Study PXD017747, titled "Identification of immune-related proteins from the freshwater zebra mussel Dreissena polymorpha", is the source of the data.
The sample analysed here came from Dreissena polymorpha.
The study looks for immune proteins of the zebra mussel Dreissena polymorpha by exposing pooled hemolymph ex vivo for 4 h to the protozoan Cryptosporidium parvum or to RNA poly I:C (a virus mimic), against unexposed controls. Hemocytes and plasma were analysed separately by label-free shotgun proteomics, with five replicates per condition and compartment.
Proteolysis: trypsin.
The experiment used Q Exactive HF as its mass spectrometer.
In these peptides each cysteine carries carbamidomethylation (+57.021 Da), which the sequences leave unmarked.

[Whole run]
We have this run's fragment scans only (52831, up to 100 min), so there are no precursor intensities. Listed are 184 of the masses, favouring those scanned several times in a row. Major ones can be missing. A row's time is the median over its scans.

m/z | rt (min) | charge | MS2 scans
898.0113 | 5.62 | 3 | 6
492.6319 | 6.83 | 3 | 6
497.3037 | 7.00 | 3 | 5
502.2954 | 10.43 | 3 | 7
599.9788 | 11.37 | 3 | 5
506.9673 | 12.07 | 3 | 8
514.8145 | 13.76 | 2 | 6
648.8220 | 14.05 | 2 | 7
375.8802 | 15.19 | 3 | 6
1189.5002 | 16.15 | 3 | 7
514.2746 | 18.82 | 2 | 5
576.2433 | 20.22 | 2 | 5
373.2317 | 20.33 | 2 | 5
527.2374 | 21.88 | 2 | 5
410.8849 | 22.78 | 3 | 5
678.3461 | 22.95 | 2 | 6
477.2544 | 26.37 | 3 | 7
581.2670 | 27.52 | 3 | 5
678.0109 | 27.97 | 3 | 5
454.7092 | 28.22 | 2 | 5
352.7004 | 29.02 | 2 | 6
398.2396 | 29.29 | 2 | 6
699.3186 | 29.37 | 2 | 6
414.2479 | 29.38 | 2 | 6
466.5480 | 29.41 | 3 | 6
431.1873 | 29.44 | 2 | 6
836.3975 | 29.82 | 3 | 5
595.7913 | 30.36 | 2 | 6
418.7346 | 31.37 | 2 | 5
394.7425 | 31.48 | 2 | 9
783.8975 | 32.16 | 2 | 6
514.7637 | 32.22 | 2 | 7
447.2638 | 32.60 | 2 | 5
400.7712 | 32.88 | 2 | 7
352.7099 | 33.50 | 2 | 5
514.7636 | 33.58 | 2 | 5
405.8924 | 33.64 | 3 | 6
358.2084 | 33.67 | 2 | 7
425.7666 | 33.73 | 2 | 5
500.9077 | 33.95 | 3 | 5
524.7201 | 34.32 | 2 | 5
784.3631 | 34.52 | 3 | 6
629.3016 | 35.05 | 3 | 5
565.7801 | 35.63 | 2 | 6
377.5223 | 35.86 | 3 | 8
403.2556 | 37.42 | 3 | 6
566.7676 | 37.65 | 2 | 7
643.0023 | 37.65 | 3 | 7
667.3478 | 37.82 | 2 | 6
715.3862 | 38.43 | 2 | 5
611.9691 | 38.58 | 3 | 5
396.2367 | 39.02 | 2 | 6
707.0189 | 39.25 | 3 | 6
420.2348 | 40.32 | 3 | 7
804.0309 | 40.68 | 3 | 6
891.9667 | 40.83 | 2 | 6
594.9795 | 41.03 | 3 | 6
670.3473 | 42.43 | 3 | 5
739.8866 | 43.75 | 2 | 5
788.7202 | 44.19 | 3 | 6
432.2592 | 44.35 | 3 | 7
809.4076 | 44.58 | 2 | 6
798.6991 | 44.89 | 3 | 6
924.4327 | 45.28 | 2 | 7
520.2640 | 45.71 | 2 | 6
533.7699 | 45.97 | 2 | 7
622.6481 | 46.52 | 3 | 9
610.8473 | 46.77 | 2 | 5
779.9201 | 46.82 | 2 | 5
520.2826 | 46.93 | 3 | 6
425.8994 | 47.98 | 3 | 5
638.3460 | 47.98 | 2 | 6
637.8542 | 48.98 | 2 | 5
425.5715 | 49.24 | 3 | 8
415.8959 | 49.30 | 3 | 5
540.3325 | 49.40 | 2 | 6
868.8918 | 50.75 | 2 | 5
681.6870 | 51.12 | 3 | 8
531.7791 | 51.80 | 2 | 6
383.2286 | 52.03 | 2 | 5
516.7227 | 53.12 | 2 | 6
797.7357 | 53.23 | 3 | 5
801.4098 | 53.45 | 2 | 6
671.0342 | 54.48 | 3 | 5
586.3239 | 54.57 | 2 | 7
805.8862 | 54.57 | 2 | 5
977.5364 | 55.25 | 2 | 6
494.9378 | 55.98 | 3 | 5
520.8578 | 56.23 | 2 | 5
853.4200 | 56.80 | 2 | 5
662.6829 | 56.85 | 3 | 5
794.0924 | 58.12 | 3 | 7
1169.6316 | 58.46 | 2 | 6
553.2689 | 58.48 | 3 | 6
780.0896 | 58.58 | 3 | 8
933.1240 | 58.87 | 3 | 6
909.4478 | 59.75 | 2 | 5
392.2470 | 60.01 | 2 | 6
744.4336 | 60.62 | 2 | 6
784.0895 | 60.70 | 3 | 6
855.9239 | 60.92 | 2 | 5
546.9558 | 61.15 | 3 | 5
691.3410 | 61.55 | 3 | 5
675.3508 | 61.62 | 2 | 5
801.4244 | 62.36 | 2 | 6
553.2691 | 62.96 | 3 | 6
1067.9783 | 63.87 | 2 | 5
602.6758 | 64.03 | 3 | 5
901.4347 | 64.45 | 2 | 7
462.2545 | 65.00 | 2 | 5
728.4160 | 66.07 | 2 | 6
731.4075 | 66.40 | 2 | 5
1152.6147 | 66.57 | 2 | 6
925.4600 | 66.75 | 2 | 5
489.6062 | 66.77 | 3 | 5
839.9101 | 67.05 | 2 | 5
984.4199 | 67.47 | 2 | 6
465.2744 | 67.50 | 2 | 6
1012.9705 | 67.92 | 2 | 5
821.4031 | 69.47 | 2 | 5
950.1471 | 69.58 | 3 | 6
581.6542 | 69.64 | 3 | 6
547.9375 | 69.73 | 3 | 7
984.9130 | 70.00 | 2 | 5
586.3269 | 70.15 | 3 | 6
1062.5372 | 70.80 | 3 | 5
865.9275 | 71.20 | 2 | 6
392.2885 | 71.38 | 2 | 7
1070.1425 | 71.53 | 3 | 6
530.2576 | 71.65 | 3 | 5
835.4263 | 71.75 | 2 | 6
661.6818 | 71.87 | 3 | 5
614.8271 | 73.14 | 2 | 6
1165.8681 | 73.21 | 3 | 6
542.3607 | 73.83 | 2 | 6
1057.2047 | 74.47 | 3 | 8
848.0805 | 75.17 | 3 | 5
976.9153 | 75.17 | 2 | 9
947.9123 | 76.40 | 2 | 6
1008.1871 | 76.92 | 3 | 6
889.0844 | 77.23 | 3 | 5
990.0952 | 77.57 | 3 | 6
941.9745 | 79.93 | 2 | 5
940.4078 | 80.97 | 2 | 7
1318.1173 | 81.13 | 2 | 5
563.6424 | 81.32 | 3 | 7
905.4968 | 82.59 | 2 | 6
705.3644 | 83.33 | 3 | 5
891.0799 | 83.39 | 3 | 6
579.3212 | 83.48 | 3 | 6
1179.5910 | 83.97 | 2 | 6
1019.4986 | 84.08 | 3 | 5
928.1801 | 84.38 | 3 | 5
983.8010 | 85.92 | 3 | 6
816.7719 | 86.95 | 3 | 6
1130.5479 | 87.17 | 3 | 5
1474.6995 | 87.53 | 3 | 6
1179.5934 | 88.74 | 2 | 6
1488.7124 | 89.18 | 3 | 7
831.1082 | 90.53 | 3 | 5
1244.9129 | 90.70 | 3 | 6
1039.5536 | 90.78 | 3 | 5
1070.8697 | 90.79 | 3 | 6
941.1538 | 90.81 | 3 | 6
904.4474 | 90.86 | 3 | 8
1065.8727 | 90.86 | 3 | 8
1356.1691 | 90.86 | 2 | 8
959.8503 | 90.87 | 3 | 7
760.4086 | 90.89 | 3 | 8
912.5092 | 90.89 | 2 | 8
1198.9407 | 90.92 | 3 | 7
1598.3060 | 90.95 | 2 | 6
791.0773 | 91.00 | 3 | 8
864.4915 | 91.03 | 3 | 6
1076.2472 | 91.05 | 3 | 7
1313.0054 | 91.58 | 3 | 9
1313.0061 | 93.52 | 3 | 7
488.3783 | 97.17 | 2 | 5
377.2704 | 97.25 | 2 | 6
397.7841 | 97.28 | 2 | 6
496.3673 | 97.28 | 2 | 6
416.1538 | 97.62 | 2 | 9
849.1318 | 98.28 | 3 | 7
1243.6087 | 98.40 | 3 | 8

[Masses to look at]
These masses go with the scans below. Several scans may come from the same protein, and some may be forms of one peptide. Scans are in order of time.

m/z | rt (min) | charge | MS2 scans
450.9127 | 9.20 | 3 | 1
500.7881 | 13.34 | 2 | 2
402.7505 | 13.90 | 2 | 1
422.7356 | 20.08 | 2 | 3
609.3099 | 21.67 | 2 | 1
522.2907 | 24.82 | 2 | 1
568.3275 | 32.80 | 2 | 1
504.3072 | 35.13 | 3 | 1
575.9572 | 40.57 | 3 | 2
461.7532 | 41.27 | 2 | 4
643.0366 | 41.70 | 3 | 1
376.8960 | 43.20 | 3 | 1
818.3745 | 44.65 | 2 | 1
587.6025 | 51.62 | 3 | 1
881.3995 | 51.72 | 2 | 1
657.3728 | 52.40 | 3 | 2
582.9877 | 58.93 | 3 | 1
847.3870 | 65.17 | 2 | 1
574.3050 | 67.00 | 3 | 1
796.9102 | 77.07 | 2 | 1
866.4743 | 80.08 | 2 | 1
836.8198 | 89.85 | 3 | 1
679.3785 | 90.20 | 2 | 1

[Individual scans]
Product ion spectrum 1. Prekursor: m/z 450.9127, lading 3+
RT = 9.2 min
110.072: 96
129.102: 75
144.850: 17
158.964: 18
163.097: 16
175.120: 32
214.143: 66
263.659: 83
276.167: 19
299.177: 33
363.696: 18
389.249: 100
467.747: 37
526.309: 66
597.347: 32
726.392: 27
First choice: NRKPEEAHLTR
P(correct): 0.99
Source protein: Uncharacterized protein (DPMN_120967, A0A9D4GLW1)
Assigned peaks:
y1+ 175.120
y2+ 276.167
y3+ 389.249
y4+ 526.309
y4++ 263.659
y5+ 597.347
y5++ 299.177
y6+ 726.392
y6++ 363.696
y8-H2O++ 467.747
imm. H 110.072

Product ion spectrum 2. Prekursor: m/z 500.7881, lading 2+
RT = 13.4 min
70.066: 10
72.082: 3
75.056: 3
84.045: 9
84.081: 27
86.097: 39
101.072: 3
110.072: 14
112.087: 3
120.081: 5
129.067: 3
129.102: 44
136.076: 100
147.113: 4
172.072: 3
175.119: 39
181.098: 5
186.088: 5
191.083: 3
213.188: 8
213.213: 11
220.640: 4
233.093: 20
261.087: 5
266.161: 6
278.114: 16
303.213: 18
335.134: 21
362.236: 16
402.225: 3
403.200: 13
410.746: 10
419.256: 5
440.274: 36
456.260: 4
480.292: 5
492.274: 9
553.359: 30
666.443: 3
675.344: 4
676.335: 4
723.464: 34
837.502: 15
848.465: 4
First choice: YNGLIHKR
P(correct): 0.99
Source protein: Large ribosomal subunit protein eL28 (DPMN_154082, A0A9D4J8T0)
Assigned peaks:
y1+ 175.119
y2+ 303.213
y3+ 440.274
y4+ 553.359
y5+ 666.443
y6+ 723.464
y6++ 362.236
y7+ 837.502
y7++ 419.256
b2+ 278.114
b3+ 335.134
y7-NH3++ 410.746
b2-NH3+ 261.087
precursor-NH3++ 492.274
internal NG 172.072
internal HK 266.161
imm. K-NH3 84.081
imm. L/I 86.097
imm. H 110.072
imm. R-NH3 112.087
imm. Y 136.076

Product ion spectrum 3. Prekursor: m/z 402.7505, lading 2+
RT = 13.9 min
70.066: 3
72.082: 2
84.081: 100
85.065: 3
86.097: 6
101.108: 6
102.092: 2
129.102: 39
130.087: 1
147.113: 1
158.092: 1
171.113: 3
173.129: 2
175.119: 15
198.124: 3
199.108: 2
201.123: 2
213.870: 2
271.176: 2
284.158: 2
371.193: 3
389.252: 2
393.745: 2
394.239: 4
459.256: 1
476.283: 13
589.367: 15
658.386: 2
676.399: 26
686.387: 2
First choice: KSLSTIR
P(correct): 0.95
Source protein: Large ribosomal subunit protein eL28 (DPMN_154082, A0A9D4J8T0)
Assigned peaks:
y1+ 175.119
y3+ 389.252
y4+ 476.283
y5+ 589.367
y6+ 676.399
y1-NH3+ 158.092
y2-NH3+ 271.176
y4-NH3+ 459.256
y6-H2O+ 658.386
b2-H2O+ 198.124
b2-NH3+ 199.108
a1+ 101.108
precursor-H2O++ 393.745
precursor-NH3++ 394.239
imm. K-NH3 84.081
imm. L/I 86.097

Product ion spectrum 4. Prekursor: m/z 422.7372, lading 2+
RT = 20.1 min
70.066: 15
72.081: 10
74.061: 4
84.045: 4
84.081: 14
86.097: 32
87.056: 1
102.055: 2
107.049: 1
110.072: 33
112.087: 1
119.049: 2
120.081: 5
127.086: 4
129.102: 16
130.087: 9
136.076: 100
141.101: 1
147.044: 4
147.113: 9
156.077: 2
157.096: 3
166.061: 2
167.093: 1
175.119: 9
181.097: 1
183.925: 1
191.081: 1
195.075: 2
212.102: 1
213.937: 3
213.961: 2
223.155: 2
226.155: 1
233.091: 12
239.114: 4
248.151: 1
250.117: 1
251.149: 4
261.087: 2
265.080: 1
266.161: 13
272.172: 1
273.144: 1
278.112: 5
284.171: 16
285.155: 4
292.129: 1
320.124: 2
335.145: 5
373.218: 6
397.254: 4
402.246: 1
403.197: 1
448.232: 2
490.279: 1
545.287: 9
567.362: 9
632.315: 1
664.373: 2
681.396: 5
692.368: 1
Compared with scan 2, this peptide measures about 156.10 Da lighter. Shared peaks include that scan's b2+. Moved by the same mass: that scan's y2+ to 147.113 (y1+ here), y3+ to 284.171 (y2+ here), y4+ to 397.254 (y3+ here), y6+ to 567.362 (y5+ here), y7+ to 681.396 (y6+ here).
First choice: YNGLIHK
P(correct): 0.95
Source protein: Large ribosomal subunit protein eL28 (DPMN_154082, A0A9D4J8T0)
Assigned peaks:
y1+ 147.113
y2+ 284.171
y3+ 397.254
y5+ 567.362
y6+ 681.396
b2+ 278.112
y1-H2O+ 129.102
y1-NH3+ 130.087
y2-H2O+ 266.161
y6-NH3+ 664.373
b2-NH3+ 261.087
a2+ 250.117
internal IH-CO 223.155
internal IH 251.149
internal NGL 285.155
imm. K-NH3 84.081
imm. L/I 86.097
imm. N 87.056
imm. H 110.072
imm. Y 136.076

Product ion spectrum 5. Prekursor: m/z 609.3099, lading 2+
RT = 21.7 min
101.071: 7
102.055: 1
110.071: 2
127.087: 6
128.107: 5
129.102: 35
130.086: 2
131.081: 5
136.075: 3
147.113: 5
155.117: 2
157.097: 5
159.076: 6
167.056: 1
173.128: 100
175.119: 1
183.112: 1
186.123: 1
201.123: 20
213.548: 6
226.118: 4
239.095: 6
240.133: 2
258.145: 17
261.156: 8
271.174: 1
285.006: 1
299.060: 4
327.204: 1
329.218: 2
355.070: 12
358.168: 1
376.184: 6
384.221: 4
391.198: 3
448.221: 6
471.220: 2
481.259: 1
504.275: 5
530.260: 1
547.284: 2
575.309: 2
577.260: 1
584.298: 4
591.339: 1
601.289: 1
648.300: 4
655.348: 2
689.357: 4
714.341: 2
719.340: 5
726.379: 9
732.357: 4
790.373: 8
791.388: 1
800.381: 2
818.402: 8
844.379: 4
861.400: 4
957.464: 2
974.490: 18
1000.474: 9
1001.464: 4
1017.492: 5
First choice: not identified

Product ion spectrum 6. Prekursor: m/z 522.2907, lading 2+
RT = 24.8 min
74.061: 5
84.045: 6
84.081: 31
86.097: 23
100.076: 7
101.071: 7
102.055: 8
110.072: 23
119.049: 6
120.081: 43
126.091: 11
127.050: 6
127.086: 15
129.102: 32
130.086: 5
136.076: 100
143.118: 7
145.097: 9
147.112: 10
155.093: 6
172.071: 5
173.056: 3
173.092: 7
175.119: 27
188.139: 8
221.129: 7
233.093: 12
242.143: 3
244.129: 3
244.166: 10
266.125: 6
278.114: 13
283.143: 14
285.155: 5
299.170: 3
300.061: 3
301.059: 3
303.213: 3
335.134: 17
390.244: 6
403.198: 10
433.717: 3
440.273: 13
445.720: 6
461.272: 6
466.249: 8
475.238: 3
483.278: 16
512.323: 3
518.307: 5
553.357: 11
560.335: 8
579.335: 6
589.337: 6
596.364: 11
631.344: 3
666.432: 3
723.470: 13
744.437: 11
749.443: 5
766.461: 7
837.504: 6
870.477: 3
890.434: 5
Compared with scan 2, the neutral mass is about 43.01 Da heavier. The peaks in common include that scan's b2+, b3+ and y1+. Moved by the same mass: that scan's y3+ to 483.278, y4+ to 596.364, y6+ to 766.461.
First choice: YNGLIHK[+43.0058]R
P(correct): 0.80
Source protein: Large ribosomal subunit protein eL28 (DPMN_154082, A0A9D4J8T0), if the peptide is right
Assigned peaks:
y1+ 175.119
y3+ 483.278
y4+ 596.364
y6+ 766.461
b2+ 278.114
b3+ 335.134
y3-NH3+ 466.249
y4-NH3+ 579.335
y6-NH3+ 749.443
internal NGL 285.155
imm. L/I 86.097
imm. H 110.072
imm. Y 136.076

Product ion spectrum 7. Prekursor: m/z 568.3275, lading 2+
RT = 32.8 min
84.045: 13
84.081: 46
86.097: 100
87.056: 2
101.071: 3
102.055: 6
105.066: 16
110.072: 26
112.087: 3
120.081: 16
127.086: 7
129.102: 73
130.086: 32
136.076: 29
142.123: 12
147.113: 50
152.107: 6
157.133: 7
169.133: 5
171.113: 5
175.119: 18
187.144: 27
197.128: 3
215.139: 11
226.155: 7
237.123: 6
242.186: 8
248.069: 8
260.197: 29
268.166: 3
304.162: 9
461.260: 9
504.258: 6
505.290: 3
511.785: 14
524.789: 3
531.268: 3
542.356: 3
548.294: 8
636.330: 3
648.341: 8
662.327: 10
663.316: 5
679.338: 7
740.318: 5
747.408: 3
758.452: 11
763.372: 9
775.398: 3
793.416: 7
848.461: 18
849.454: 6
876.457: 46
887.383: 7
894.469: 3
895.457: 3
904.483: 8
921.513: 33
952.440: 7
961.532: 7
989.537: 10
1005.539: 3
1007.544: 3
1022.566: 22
First choice: LTYNRVELK
P(correct): 0.99
Source protein: Large ribosomal subunit protein eL28 (DPMN_154082, A0A9D4J8T0)
Assigned peaks:
y1+ 147.113
y2+ 260.197
y6+ 758.452
y7+ 921.513
y7++ 461.260
y8+ 1022.566
y8++ 511.785
b2+ 215.139
b5+ 648.341
b6+ 747.408
b7+ 876.457
b8+ 989.537
y1-H2O+ 129.102
y1-NH3+ 130.086
y2-H2O+ 242.186
y7-NH3+ 904.483
y8-NH3+ 1005.539
b2-H2O+ 197.128
a2+ 187.144
a7+ 848.461
imm. E-H2O 84.045
imm. K-NH3 84.081
imm. L/I 86.097
imm. N 87.056
imm. E 102.055
imm. R-NH3 112.087
imm. Y 136.076

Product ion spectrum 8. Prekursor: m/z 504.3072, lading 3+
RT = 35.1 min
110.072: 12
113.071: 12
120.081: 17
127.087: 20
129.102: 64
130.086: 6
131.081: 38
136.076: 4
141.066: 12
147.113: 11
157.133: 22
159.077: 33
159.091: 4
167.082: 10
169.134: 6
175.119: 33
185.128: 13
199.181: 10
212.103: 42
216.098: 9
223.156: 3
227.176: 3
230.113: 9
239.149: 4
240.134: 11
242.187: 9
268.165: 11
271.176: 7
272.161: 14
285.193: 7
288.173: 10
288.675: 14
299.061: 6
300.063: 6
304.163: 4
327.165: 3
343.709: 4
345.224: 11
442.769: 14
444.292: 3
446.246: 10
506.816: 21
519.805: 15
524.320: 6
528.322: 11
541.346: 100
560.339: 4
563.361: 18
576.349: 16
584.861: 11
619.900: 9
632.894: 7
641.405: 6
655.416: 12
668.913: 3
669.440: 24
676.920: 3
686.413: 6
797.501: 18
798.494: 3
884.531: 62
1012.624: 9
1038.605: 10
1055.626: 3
First choice: ASALLK[+43.0058]SQKPVAVR
P(correct): 0.85
Source protein: Large ribosomal subunit protein eL28 (DPMN_154082, A0A9D4J8T0)
Assigned peaks:
y1+ 175.119
y3+ 345.224
y4+ 444.292
y5+ 541.346
y5++ 271.176
y6+ 669.440
y7+ 797.501
y8+ 884.531
y8++ 442.769
y9+ 1055.626
y9++ 528.322
y10++ 584.861
y11++ 641.405
y12++ 676.920
b2+ 159.077
b3+ 230.113
y5-NH3+ 524.320
y9-NH3+ 1038.605
y9-NH3++ 519.805
y10-NH3++ 576.349
y11-NH3++ 632.894
b2-H2O+ 141.066
b3-H2O+ 212.103
a2+ 131.081
internal AL-CO 157.133
internal AL 185.128
internal LL-CO 199.181
internal SQ 216.098
internal LL 227.176
internal PVA 268.165
internal SAL 272.161
internal LK[+43.0058] 285.193

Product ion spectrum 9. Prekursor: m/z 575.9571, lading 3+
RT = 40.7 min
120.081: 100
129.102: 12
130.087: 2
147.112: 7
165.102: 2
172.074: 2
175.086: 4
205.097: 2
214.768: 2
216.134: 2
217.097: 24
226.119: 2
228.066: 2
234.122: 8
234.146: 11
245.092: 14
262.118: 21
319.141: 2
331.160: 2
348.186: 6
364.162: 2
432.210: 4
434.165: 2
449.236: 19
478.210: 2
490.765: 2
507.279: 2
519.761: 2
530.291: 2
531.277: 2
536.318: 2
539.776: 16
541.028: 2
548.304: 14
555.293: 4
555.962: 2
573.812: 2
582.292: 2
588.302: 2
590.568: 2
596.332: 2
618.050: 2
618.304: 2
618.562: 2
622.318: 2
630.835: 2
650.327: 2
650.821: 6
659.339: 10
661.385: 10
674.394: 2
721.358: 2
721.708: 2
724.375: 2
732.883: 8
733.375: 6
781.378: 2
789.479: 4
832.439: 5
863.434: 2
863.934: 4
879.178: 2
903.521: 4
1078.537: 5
First choice: FNFGNDQNKIVTNSK
P(correct): 0.75
Assigned peaks:
y1+ 147.112
y2+ 234.146
y3+ 348.186
y4+ 449.236
y5+ 548.304
y6+ 661.385
y7+ 789.479
y8+ 903.521
y10++ 573.812
y11++ 630.835
y12++ 659.339
y13++ 732.883
b2+ 262.118
y1-H2O+ 129.102
y1-NH3+ 130.087
y2-H2O+ 216.134
y3-NH3+ 331.160
y4-NH3+ 432.210
y5-H2O+ 530.291
y5-NH3+ 531.277
y11-NH3++ 622.318
y12-H2O++ 650.327
y12-NH3++ 650.821
y13-NH3++ 724.375
b2-NH3+ 245.092
b14-H2O++ 781.378
a2+ 234.122
precursor++ 863.434
internal FG 205.097
internal NFG 319.141
internal FGND 434.165
imm. F 120.081
precursor++ isotope 863.934

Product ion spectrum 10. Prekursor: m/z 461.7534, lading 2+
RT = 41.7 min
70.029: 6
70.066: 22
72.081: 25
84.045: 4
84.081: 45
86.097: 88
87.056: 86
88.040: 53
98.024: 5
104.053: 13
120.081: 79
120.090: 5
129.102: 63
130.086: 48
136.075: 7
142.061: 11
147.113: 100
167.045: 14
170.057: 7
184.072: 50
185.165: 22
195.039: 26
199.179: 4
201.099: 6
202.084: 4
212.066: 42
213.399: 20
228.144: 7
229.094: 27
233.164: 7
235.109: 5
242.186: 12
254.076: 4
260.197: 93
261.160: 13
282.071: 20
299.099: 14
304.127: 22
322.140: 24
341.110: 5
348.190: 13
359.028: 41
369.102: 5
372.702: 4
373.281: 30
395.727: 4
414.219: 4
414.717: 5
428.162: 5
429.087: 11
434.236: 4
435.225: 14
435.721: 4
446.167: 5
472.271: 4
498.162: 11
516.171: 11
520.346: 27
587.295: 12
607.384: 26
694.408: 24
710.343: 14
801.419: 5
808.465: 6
First choice: NNSSFILK
P(correct): 0.99
Source protein: Large ribosomal subunit protein eL28 (DPMN_154082, A0A9D4J8T0)
Assigned peaks:
y1+ 147.113
y2+ 260.197
y3+ 373.281
y4+ 520.346
y5+ 607.384
y6+ 694.408
y7+ 808.465
b2+ 229.094
y1-H2O+ 129.102
y1-NH3+ 130.086
y2-H2O+ 242.186
y7-H2O++ 395.727
b2-NH3+ 212.066
b3-NH3+ 299.099
a1+ 87.056
a2+ 201.099
internal FI-CO 233.164
internal SF 235.109
internal FI 261.160
internal SSF-H2O 304.127
internal SSF 322.140
internal SFI 348.190
internal SSFI 435.225
imm. K-NH3 84.081
imm. L/I 86.097
imm. F 120.081

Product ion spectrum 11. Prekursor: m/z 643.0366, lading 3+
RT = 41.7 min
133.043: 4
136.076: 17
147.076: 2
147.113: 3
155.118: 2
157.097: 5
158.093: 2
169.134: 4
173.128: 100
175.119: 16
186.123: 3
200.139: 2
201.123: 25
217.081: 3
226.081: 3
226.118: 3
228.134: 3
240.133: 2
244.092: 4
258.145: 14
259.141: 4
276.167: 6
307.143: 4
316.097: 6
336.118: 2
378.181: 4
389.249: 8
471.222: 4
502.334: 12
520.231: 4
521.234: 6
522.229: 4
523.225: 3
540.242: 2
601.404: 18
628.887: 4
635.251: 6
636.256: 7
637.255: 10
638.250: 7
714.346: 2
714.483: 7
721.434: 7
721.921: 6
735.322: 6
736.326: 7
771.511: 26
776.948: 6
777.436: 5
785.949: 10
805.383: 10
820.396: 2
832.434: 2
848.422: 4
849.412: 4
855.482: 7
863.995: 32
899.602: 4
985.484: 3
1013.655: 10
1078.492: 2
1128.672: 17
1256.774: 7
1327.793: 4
First choice: TVGVENAKDNKGIVLITR
P(correct): 0.99
Source protein: Large ribosomal subunit protein eL28 (DPMN_154082, A0A9D4J8T0)
Assigned peaks:
y1+ 175.119
y2+ 276.167
y3+ 389.249
y4+ 502.334
y5+ 601.404
y6+ 714.483
y7+ 771.511
y8+ 899.602
y9+ 1013.655
y10+ 1128.672
y11+ 1256.774
y11++ 628.887
y12+ 1327.793
y13++ 721.434
y14++ 785.949
y16++ 863.995
b2+ 201.123
b3+ 258.145
y1-NH3+ 158.093
y2-NH3+ 259.141
y3-H2O++ 186.123
y14-H2O++ 776.948
y14-NH3++ 777.436
y16-NH3++ 855.482
b3-H2O+ 240.133
a2+ 173.128
internal VG 157.097
internal AK 200.139
internal EN-H2O 226.081
internal EN 244.092

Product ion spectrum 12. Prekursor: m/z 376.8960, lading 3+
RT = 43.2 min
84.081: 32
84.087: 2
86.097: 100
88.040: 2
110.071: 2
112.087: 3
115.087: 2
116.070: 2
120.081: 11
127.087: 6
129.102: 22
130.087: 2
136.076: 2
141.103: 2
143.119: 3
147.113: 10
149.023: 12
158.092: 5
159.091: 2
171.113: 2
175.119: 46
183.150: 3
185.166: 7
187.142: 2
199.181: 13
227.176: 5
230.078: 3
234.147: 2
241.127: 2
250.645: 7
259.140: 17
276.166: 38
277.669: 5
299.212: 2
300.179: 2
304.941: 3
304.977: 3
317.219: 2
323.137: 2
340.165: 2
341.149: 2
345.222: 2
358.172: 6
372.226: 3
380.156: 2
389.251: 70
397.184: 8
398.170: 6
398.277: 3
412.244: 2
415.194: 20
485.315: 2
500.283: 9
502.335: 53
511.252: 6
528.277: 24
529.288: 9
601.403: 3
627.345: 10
Against scan 11, the neutral mass is about 798.42 Da lighter. The peaks in common include scan 11's y1+, y2+, y3+, y4+ and y5+.
First choice: DNKGIVLITR
P(correct): 0.99
Source protein: Large ribosomal subunit protein eL28 (DPMN_154082, A0A9D4J8T0)
Assigned peaks:
y1+ 175.119
y2+ 276.166
y3+ 389.251
y4+ 502.335
y5+ 601.403
b2+ 230.078
b3+ 358.172
b4+ 415.194
b5+ 528.277
b6+ 627.345
y1-NH3+ 158.092
y2-NH3+ 259.140
y3-NH3+ 372.226
b3-H2O+ 340.165
b3-NH3+ 341.149
b4-H2O+ 397.184
b4-NH3+ 398.170
b5-NH3+ 511.252
a1+ 88.040
a5+ 500.283
internal GI-CO 143.119
internal GI 171.113
internal LI-CO 199.181
internal LI 227.176
internal KGIV 398.277
imm. K-NH3 84.081
imm. L/I 86.097
imm. R-NH3 112.087

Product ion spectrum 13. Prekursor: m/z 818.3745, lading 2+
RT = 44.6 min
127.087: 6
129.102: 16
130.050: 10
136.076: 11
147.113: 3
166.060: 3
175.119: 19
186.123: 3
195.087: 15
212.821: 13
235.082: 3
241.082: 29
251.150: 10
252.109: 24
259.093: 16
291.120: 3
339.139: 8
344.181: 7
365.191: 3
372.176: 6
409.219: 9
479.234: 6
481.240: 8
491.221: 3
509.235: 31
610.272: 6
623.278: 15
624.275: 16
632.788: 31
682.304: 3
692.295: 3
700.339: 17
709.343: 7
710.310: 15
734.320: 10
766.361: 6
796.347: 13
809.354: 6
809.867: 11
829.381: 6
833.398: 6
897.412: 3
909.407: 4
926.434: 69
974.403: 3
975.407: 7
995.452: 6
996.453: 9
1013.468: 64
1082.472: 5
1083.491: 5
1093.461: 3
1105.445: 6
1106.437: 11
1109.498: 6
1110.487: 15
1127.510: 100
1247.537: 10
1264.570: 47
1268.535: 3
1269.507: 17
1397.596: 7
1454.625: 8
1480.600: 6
First choice: [+42.0106]-SEIHNSPEYQSFR
P(correct): 0.99
Source protein: Maspardin (DPMN_111673, A0A9D4KEA8)
Assigned peaks:
y1+ 175.119
y3+ 409.219
y5+ 700.339
y6+ 829.381
y7+ 926.434
y8+ 1013.468
y9+ 1127.510
y10+ 1264.570
y10++ 632.788
b1+ 130.050
b2+ 259.093
b3+ 372.176
b4+ 509.235
b5+ 623.278
b6+ 710.310
y7-NH3+ 909.407
y8-H2O+ 995.452
y9-H2O+ 1109.498
y9-NH3+ 1110.487
y10-NH3+ 1247.537
y10-NH3++ 624.275
b2-H2O+ 241.082
b4-H2O+ 491.221
b6-H2O+ 692.295
a3+ 344.181
a4+ 481.240
internal IH 251.150
internal HN 252.109
internal HNS 339.139
internal IHN 365.191
imm. Y 136.076

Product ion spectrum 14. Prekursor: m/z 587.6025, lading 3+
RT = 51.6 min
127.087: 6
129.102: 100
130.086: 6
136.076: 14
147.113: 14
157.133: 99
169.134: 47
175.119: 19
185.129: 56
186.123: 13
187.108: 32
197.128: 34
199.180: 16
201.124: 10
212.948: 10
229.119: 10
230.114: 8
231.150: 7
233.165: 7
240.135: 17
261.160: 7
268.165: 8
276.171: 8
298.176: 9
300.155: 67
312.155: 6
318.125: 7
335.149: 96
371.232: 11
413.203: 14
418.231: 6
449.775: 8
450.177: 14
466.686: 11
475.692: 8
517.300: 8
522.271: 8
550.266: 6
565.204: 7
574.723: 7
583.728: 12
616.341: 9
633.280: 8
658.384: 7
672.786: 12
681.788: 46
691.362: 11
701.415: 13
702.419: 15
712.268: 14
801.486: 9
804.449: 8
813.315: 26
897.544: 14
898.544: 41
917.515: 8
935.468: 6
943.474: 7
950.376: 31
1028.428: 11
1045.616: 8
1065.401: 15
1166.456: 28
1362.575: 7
First choice: ALDVPVTDHTFDDCR
P(correct): 0.99
Source protein: EF-hand domain-containing protein (DPMN_179722, A0A9D4IML2)
Assigned peaks:
y1+ 175.119
y2+ 335.149
y3+ 450.177
y4+ 565.204
y5+ 712.268
y6+ 813.315
y7+ 950.376
y7++ 475.692
y8+ 1065.401
y9+ 1166.456
y9++ 583.728
y11+ 1362.575
y11++ 681.788
b2+ 185.129
b3+ 300.155
y2-NH3+ 318.125
y7-H2O++ 466.686
y9-H2O++ 574.723
y11-H2O++ 672.786
a2+ 157.133
internal VP-CO 169.134
internal VP 197.128
internal VT 201.124
internal LD 229.119
internal PVT 298.176
internal DVP 312.155
internal PVTD 413.203
internal PVTDH 550.266

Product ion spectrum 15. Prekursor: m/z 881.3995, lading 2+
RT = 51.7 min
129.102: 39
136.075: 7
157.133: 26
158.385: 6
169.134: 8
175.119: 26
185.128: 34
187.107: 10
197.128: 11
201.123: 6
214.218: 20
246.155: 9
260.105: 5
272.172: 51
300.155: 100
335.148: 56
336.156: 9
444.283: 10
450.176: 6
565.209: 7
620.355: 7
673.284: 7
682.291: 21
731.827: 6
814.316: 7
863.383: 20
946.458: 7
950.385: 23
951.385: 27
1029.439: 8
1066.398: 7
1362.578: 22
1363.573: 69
First choice: ALDVPVTDHTFDDCR picked at isotope +1
P(correct): 0.99
Source protein: EF-hand domain-containing protein (DPMN_179722, A0A9D4IML2)
Assigned peaks:
y1+ 175.119
y2+ 335.148
y3+ 450.176
y4+ 565.209
y7+ 950.385
y11+ 1362.578
b2+ 185.128
b3+ 300.155
y11-NH3++ 673.284
a2+ 157.133
internal VP-CO 169.134
internal VP 197.128
internal VT 201.123
y7+ isotope 951.385
y11+ isotope 1363.573

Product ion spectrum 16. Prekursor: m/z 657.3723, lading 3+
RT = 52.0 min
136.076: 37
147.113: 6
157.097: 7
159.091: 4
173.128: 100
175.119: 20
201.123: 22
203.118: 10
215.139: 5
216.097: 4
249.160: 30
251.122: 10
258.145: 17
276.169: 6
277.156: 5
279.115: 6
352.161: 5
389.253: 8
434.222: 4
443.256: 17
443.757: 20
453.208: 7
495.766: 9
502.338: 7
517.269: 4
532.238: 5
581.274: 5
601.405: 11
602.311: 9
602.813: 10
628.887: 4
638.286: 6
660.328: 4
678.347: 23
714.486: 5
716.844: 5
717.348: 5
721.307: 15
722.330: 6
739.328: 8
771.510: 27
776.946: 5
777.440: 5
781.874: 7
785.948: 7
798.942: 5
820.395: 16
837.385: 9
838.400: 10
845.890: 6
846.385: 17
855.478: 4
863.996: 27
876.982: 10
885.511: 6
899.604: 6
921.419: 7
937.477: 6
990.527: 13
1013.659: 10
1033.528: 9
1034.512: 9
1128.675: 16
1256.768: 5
First choice: no reliable match

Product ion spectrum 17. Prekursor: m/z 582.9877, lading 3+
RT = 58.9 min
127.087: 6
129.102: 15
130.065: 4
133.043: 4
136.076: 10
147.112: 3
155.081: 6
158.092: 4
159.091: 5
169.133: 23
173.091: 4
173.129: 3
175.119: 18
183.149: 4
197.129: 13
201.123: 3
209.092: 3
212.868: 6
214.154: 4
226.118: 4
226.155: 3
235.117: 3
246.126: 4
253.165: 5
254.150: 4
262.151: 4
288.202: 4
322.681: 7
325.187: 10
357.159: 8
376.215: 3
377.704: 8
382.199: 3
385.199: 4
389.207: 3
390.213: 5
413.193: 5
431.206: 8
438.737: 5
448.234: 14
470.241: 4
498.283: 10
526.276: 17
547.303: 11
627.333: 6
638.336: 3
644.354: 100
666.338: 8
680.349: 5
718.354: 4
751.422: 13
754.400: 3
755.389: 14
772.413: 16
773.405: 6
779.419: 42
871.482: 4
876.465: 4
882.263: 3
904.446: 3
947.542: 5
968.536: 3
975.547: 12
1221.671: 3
First choice: LGAFHPGVPVQPVCLR
P(correct): 0.99
Source protein: EF-hand domain-containing protein (DPMN_179722, A0A9D4IML2)
Assigned peaks:
y1+ 175.119
y2+ 288.202
y3+ 448.234
y4+ 547.303
y5+ 644.354
y5++ 322.681
y6+ 772.413
y7+ 871.482
y8+ 968.536
y11+ 1221.671
b5+ 526.276
b7+ 680.349
b8+ 779.419
b8++ 390.213
b9+ 876.465
b9++ 438.737
b10+ 975.547
y1-NH3+ 158.092
y3-NH3+ 431.206
y5-NH3+ 627.333
y6-NH3+ 755.389
a3+ 214.154
a5+ 498.283
a8+ 751.422
a10+ 947.542
internal PG-CO 127.087
internal PG 155.081
internal VP-CO 169.133
internal VP 197.129
internal QP 226.118
internal HP 235.117
internal PGV 254.150
internal PVQ 325.187
internal PVC 357.159
internal GAFH 413.193
internal PVCL 470.241
imm. C(cam) 133.043

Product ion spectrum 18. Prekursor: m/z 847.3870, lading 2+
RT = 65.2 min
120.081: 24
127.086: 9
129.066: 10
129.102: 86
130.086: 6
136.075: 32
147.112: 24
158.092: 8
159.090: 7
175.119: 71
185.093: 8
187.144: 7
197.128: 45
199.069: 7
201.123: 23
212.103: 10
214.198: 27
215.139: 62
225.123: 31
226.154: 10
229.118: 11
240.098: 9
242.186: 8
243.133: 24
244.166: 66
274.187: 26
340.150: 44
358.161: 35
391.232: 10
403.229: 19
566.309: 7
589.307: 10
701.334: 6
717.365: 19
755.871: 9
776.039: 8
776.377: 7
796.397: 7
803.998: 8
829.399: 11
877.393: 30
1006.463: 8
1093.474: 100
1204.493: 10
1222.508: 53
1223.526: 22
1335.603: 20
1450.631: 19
First choice: EIDLESECQWEVR picked at isotope +1
P(correct): 0.99
Source protein: UBA domain-containing protein (DPMN_011026, A0A9D4MZT0)
Assigned peaks:
y1+ 175.119
y2+ 274.187
y3+ 403.229
y4+ 589.307
y5+ 717.365
y6+ 877.393
y8+ 1093.474
y9+ 1222.508
y10+ 1335.603
y11+ 1450.631
b2+ 243.133
b3+ 358.161
y1-NH3+ 158.092
y9-H2O+ 1204.493
b2-H2O+ 225.123
b3-H2O+ 340.150
a2+ 215.139
internal ID-CO 201.123
internal ID 229.118
imm. W 159.090

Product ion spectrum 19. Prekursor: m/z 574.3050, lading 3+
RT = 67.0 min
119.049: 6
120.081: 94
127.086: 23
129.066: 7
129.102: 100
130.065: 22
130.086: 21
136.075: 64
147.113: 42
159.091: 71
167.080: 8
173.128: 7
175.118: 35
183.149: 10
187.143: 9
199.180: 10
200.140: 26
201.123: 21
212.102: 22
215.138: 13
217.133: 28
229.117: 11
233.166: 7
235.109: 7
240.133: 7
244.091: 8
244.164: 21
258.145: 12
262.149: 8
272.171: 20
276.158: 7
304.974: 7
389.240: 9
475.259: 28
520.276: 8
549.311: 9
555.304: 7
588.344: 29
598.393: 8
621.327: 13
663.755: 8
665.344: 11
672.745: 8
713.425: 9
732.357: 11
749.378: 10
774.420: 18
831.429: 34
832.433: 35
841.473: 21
First choice: KLGVSLDQMQTMLEK
P(correct): 0.99
Source protein: EF-hand domain-containing protein (DPMN_179722, A0A9D4IML2)
Assigned peaks:
y1+ 147.113
y2+ 276.158
y3+ 389.240
y4+ 520.276
y5+ 621.327
y6+ 749.378
b6+ 598.393
b7+ 713.425
b8+ 841.473
y1-H2O+ 129.102
y1-NH3+ 130.086
y2-H2O+ 258.145
y6-NH3+ 732.357

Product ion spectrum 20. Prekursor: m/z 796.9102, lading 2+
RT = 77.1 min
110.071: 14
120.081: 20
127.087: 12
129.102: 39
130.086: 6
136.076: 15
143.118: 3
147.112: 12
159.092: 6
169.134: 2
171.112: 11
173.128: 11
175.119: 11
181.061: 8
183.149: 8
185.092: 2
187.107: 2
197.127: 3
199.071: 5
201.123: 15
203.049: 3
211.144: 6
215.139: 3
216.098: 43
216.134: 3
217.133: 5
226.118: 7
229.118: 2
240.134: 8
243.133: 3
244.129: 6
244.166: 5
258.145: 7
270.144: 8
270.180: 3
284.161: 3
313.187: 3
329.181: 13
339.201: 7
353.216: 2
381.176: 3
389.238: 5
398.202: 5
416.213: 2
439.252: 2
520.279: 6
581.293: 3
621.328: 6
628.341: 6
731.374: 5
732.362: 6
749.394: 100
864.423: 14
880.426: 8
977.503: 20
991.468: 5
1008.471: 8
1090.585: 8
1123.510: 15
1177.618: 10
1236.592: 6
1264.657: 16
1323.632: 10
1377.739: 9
Compared with scan 19, this peptide measures about 128.09 Da lighter. The peaks in common include that scan's y1+, y3+, y4+ and y5+.
First choice: LGVSLDQMQTMLEK
P(correct): 0.90
Source protein: EF-hand domain-containing protein (DPMN_179722, A0A9D4IML2)
Assigned peaks:
y1+ 147.112
y3+ 389.238
y4+ 520.279
y5+ 621.328
y7+ 880.426
y9+ 1123.510
y10+ 1236.592
y11+ 1323.632
b2+ 171.112
b3+ 270.180
y1-H2O+ 129.102
y1-NH3+ 130.086
y2-H2O+ 258.145
y6-H2O+ 731.374
y6-NH3+ 732.362
b4-H2O+ 339.201
a2+ 143.118
internal GVS-H2O 226.118
internal GVS 244.129

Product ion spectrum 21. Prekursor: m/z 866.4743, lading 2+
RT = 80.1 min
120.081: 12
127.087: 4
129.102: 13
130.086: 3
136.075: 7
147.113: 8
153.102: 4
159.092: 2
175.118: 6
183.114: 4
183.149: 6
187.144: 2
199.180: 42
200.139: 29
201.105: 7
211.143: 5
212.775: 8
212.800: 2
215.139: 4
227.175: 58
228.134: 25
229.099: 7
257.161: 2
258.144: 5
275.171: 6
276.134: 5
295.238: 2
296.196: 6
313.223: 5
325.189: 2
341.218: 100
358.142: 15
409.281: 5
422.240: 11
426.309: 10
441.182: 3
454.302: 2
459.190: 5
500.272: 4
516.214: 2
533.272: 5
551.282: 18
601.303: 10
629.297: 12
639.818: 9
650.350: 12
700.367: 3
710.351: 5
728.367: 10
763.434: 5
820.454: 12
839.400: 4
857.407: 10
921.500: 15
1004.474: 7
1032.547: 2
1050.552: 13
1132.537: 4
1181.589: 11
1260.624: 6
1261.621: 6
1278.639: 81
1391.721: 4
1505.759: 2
First choice: LLNLPMETGLVEFQK
P(correct): 0.99
Source protein: EF-hand domain-containing protein (DPMN_179722, A0A9D4IML2)
Assigned peaks:
y1+ 147.113
y2+ 275.171
y3+ 422.240
y4+ 551.282
y5+ 650.350
y6+ 763.434
y7+ 820.454
y8+ 921.500
y9+ 1050.552
y10+ 1181.589
y11+ 1278.639
y11++ 639.818
y12+ 1391.721
y13+ 1505.759
b2+ 227.175
b3+ 341.218
b4+ 454.302
y1-H2O+ 129.102
y1-NH3+ 130.086
y2-H2O+ 257.161
y2-NH3+ 258.144
y4-H2O+ 533.272
y11-H2O+ 1260.624
y11-NH3+ 1261.621
a2+ 199.180
a3+ 313.223
a4+ 426.309
internal LP-CO 183.149
internal LN-CO 200.139
internal PM-CO 201.105
internal LP 211.143
internal LN 228.134
internal PM 229.099
internal FQ 276.134
internal NLP 325.189
internal PME 358.142
internal PMET 459.190
internal PMETG 516.214
internal PMETGL 629.297
imm. F 120.081

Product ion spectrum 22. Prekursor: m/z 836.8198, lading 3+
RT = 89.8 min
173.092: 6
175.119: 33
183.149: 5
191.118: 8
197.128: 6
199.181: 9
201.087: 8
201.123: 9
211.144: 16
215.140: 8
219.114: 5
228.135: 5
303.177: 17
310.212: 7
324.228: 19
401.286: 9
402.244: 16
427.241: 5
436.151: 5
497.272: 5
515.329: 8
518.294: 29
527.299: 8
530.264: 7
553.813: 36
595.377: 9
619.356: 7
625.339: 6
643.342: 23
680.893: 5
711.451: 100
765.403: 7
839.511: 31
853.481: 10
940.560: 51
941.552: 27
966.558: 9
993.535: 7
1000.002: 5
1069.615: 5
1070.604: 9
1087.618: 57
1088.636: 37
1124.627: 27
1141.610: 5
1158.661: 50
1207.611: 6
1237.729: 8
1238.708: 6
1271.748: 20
First choice: no confident match

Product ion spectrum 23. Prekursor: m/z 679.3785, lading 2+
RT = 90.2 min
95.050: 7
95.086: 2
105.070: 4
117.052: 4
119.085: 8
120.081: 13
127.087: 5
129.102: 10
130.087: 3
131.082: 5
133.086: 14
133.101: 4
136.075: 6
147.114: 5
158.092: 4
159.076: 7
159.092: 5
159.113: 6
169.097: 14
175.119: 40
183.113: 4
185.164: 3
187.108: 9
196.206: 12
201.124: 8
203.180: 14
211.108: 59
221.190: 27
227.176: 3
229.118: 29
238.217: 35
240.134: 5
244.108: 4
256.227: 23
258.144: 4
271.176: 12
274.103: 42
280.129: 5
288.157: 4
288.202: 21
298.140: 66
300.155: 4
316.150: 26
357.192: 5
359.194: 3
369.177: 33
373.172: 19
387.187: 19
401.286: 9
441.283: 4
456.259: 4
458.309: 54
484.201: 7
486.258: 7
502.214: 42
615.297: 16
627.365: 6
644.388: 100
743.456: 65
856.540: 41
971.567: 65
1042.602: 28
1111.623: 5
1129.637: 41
First choice: [+42.0106]-SVSADLVWGIIR
P(correct): 0.99
Source protein: Large ribosomal subunit protein eL28 (DPMN_154082, A0A9D4J8T0)
Assigned peaks:
y1+ 175.119
y2+ 288.202
y3+ 401.286
y4+ 458.309
y5+ 644.388
y6+ 743.456
y7+ 856.540
y8+ 971.567
y9+ 1042.602
y10+ 1129.637
b2+ 229.118
b3+ 316.150
b4+ 387.187
b5+ 502.214
b6+ 615.297
y1-NH3+ 158.092
y2-NH3+ 271.176
y4-NH3+ 441.283
y5-NH3+ 627.365
y10-H2O+ 1111.623
b2-H2O+ 211.108
b3-H2O+ 298.140
b4-H2O+ 369.177
b5-H2O+ 484.201
a2+ 201.124
a3+ 288.157
a4+ 359.194
internal SA-CO 131.082
internal SA 159.076
internal VS-CO 159.113
internal VS-H2O 169.097
internal VS 187.108
internal II 227.176
internal VSA-H2O 240.134
internal WG 244.108
internal VSA 258.144
internal SAD 274.103
internal ADL 300.155
internal WGI 357.192
internal VSAD 373.172
internal LVWG 456.259
imm. W 159.092

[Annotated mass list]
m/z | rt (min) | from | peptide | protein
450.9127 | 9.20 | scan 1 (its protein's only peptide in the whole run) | NRKPEEAHLTR | Uncharacterized protein (A0A9D4GLW1) (rests on one peptide)
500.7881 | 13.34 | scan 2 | YNGLIHKR | Large ribosomal subunit protein eL28 (A0A9D4J8T0)
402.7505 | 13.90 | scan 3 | KSLSTIR | Large ribosomal subunit protein eL28 (A0A9D4J8T0)
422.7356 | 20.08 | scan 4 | YNGLIHK | Large ribosomal subunit protein eL28 (A0A9D4J8T0)
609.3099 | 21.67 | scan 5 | unknown | -
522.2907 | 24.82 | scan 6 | YNGLIHK[+43.0058]R (uncertain) | Large ribosomal subunit protein eL28 (A0A9D4J8T0), if the peptide is right
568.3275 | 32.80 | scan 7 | LTYNRVELK | Large ribosomal subunit protein eL28 (A0A9D4J8T0)
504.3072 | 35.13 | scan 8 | ASALLK[+43.0058]SQKPVAVR | Large ribosomal subunit protein eL28 (A0A9D4J8T0)
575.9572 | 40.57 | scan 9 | FNFGNDQNKIVTNSK (uncertain) | -
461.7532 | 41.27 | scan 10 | NNSSFILK | Large ribosomal subunit protein eL28 (A0A9D4J8T0)
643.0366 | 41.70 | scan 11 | TVGVENAKDNKGIVLITR | Large ribosomal subunit protein eL28 (A0A9D4J8T0)
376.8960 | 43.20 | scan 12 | DNKGIVLITR | Large ribosomal subunit protein eL28 (A0A9D4J8T0)
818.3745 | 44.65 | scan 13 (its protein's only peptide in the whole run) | [+42.0106]-SEIHNSPEYQSFR | Maspardin (A0A9D4KEA8) (rests on one peptide)
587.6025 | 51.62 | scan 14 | ALDVPVTDHTFDDCR | EF-hand domain-containing protein (A0A9D4IML2)
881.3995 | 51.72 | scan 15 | ALDVPVTDHTFDDCR picked at isotope +1 | EF-hand domain-containing protein (A0A9D4IML2)
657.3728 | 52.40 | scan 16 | unknown | -
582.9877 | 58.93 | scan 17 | LGAFHPGVPVQPVCLR | EF-hand domain-containing protein (A0A9D4IML2)
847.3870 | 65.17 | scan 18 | EIDLESECQWEVR picked at isotope +1 | UBA domain-containing protein (A0A9D4MZT0)
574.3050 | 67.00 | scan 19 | KLGVSLDQMQTMLEK | EF-hand domain-containing protein (A0A9D4IML2)
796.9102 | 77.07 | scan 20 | LGVSLDQMQTMLEK | EF-hand domain-containing protein (A0A9D4IML2)
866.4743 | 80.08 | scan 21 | LLNLPMETGLVEFQK | EF-hand domain-containing protein (A0A9D4IML2)
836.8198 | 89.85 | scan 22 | unknown | -
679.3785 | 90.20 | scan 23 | [+42.0106]-SVSADLVWGIIR | Large ribosomal subunit protein eL28 (A0A9D4J8T0)

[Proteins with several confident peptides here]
- Scans 2, 3, 4, 7, 8, 10, 11, 12 and 23: 9 peptides of Large ribosomal subunit protein eL28 (DPMN_154082, A0A9D4J8T0). These scans cover residues 2-21, 42-67, 77-85, 90-96 and 116-129 of its 137 residues. Scan 6 may belong here too.
- Scans 14, 15, 17, 19, 20 and 21: 5 peptides of EF-hand domain-containing protein (DPMN_179722, A0A9D4IML2). These scans cover residues 212-227, 291-305, 312-326 and 330-344 of its 519 residues.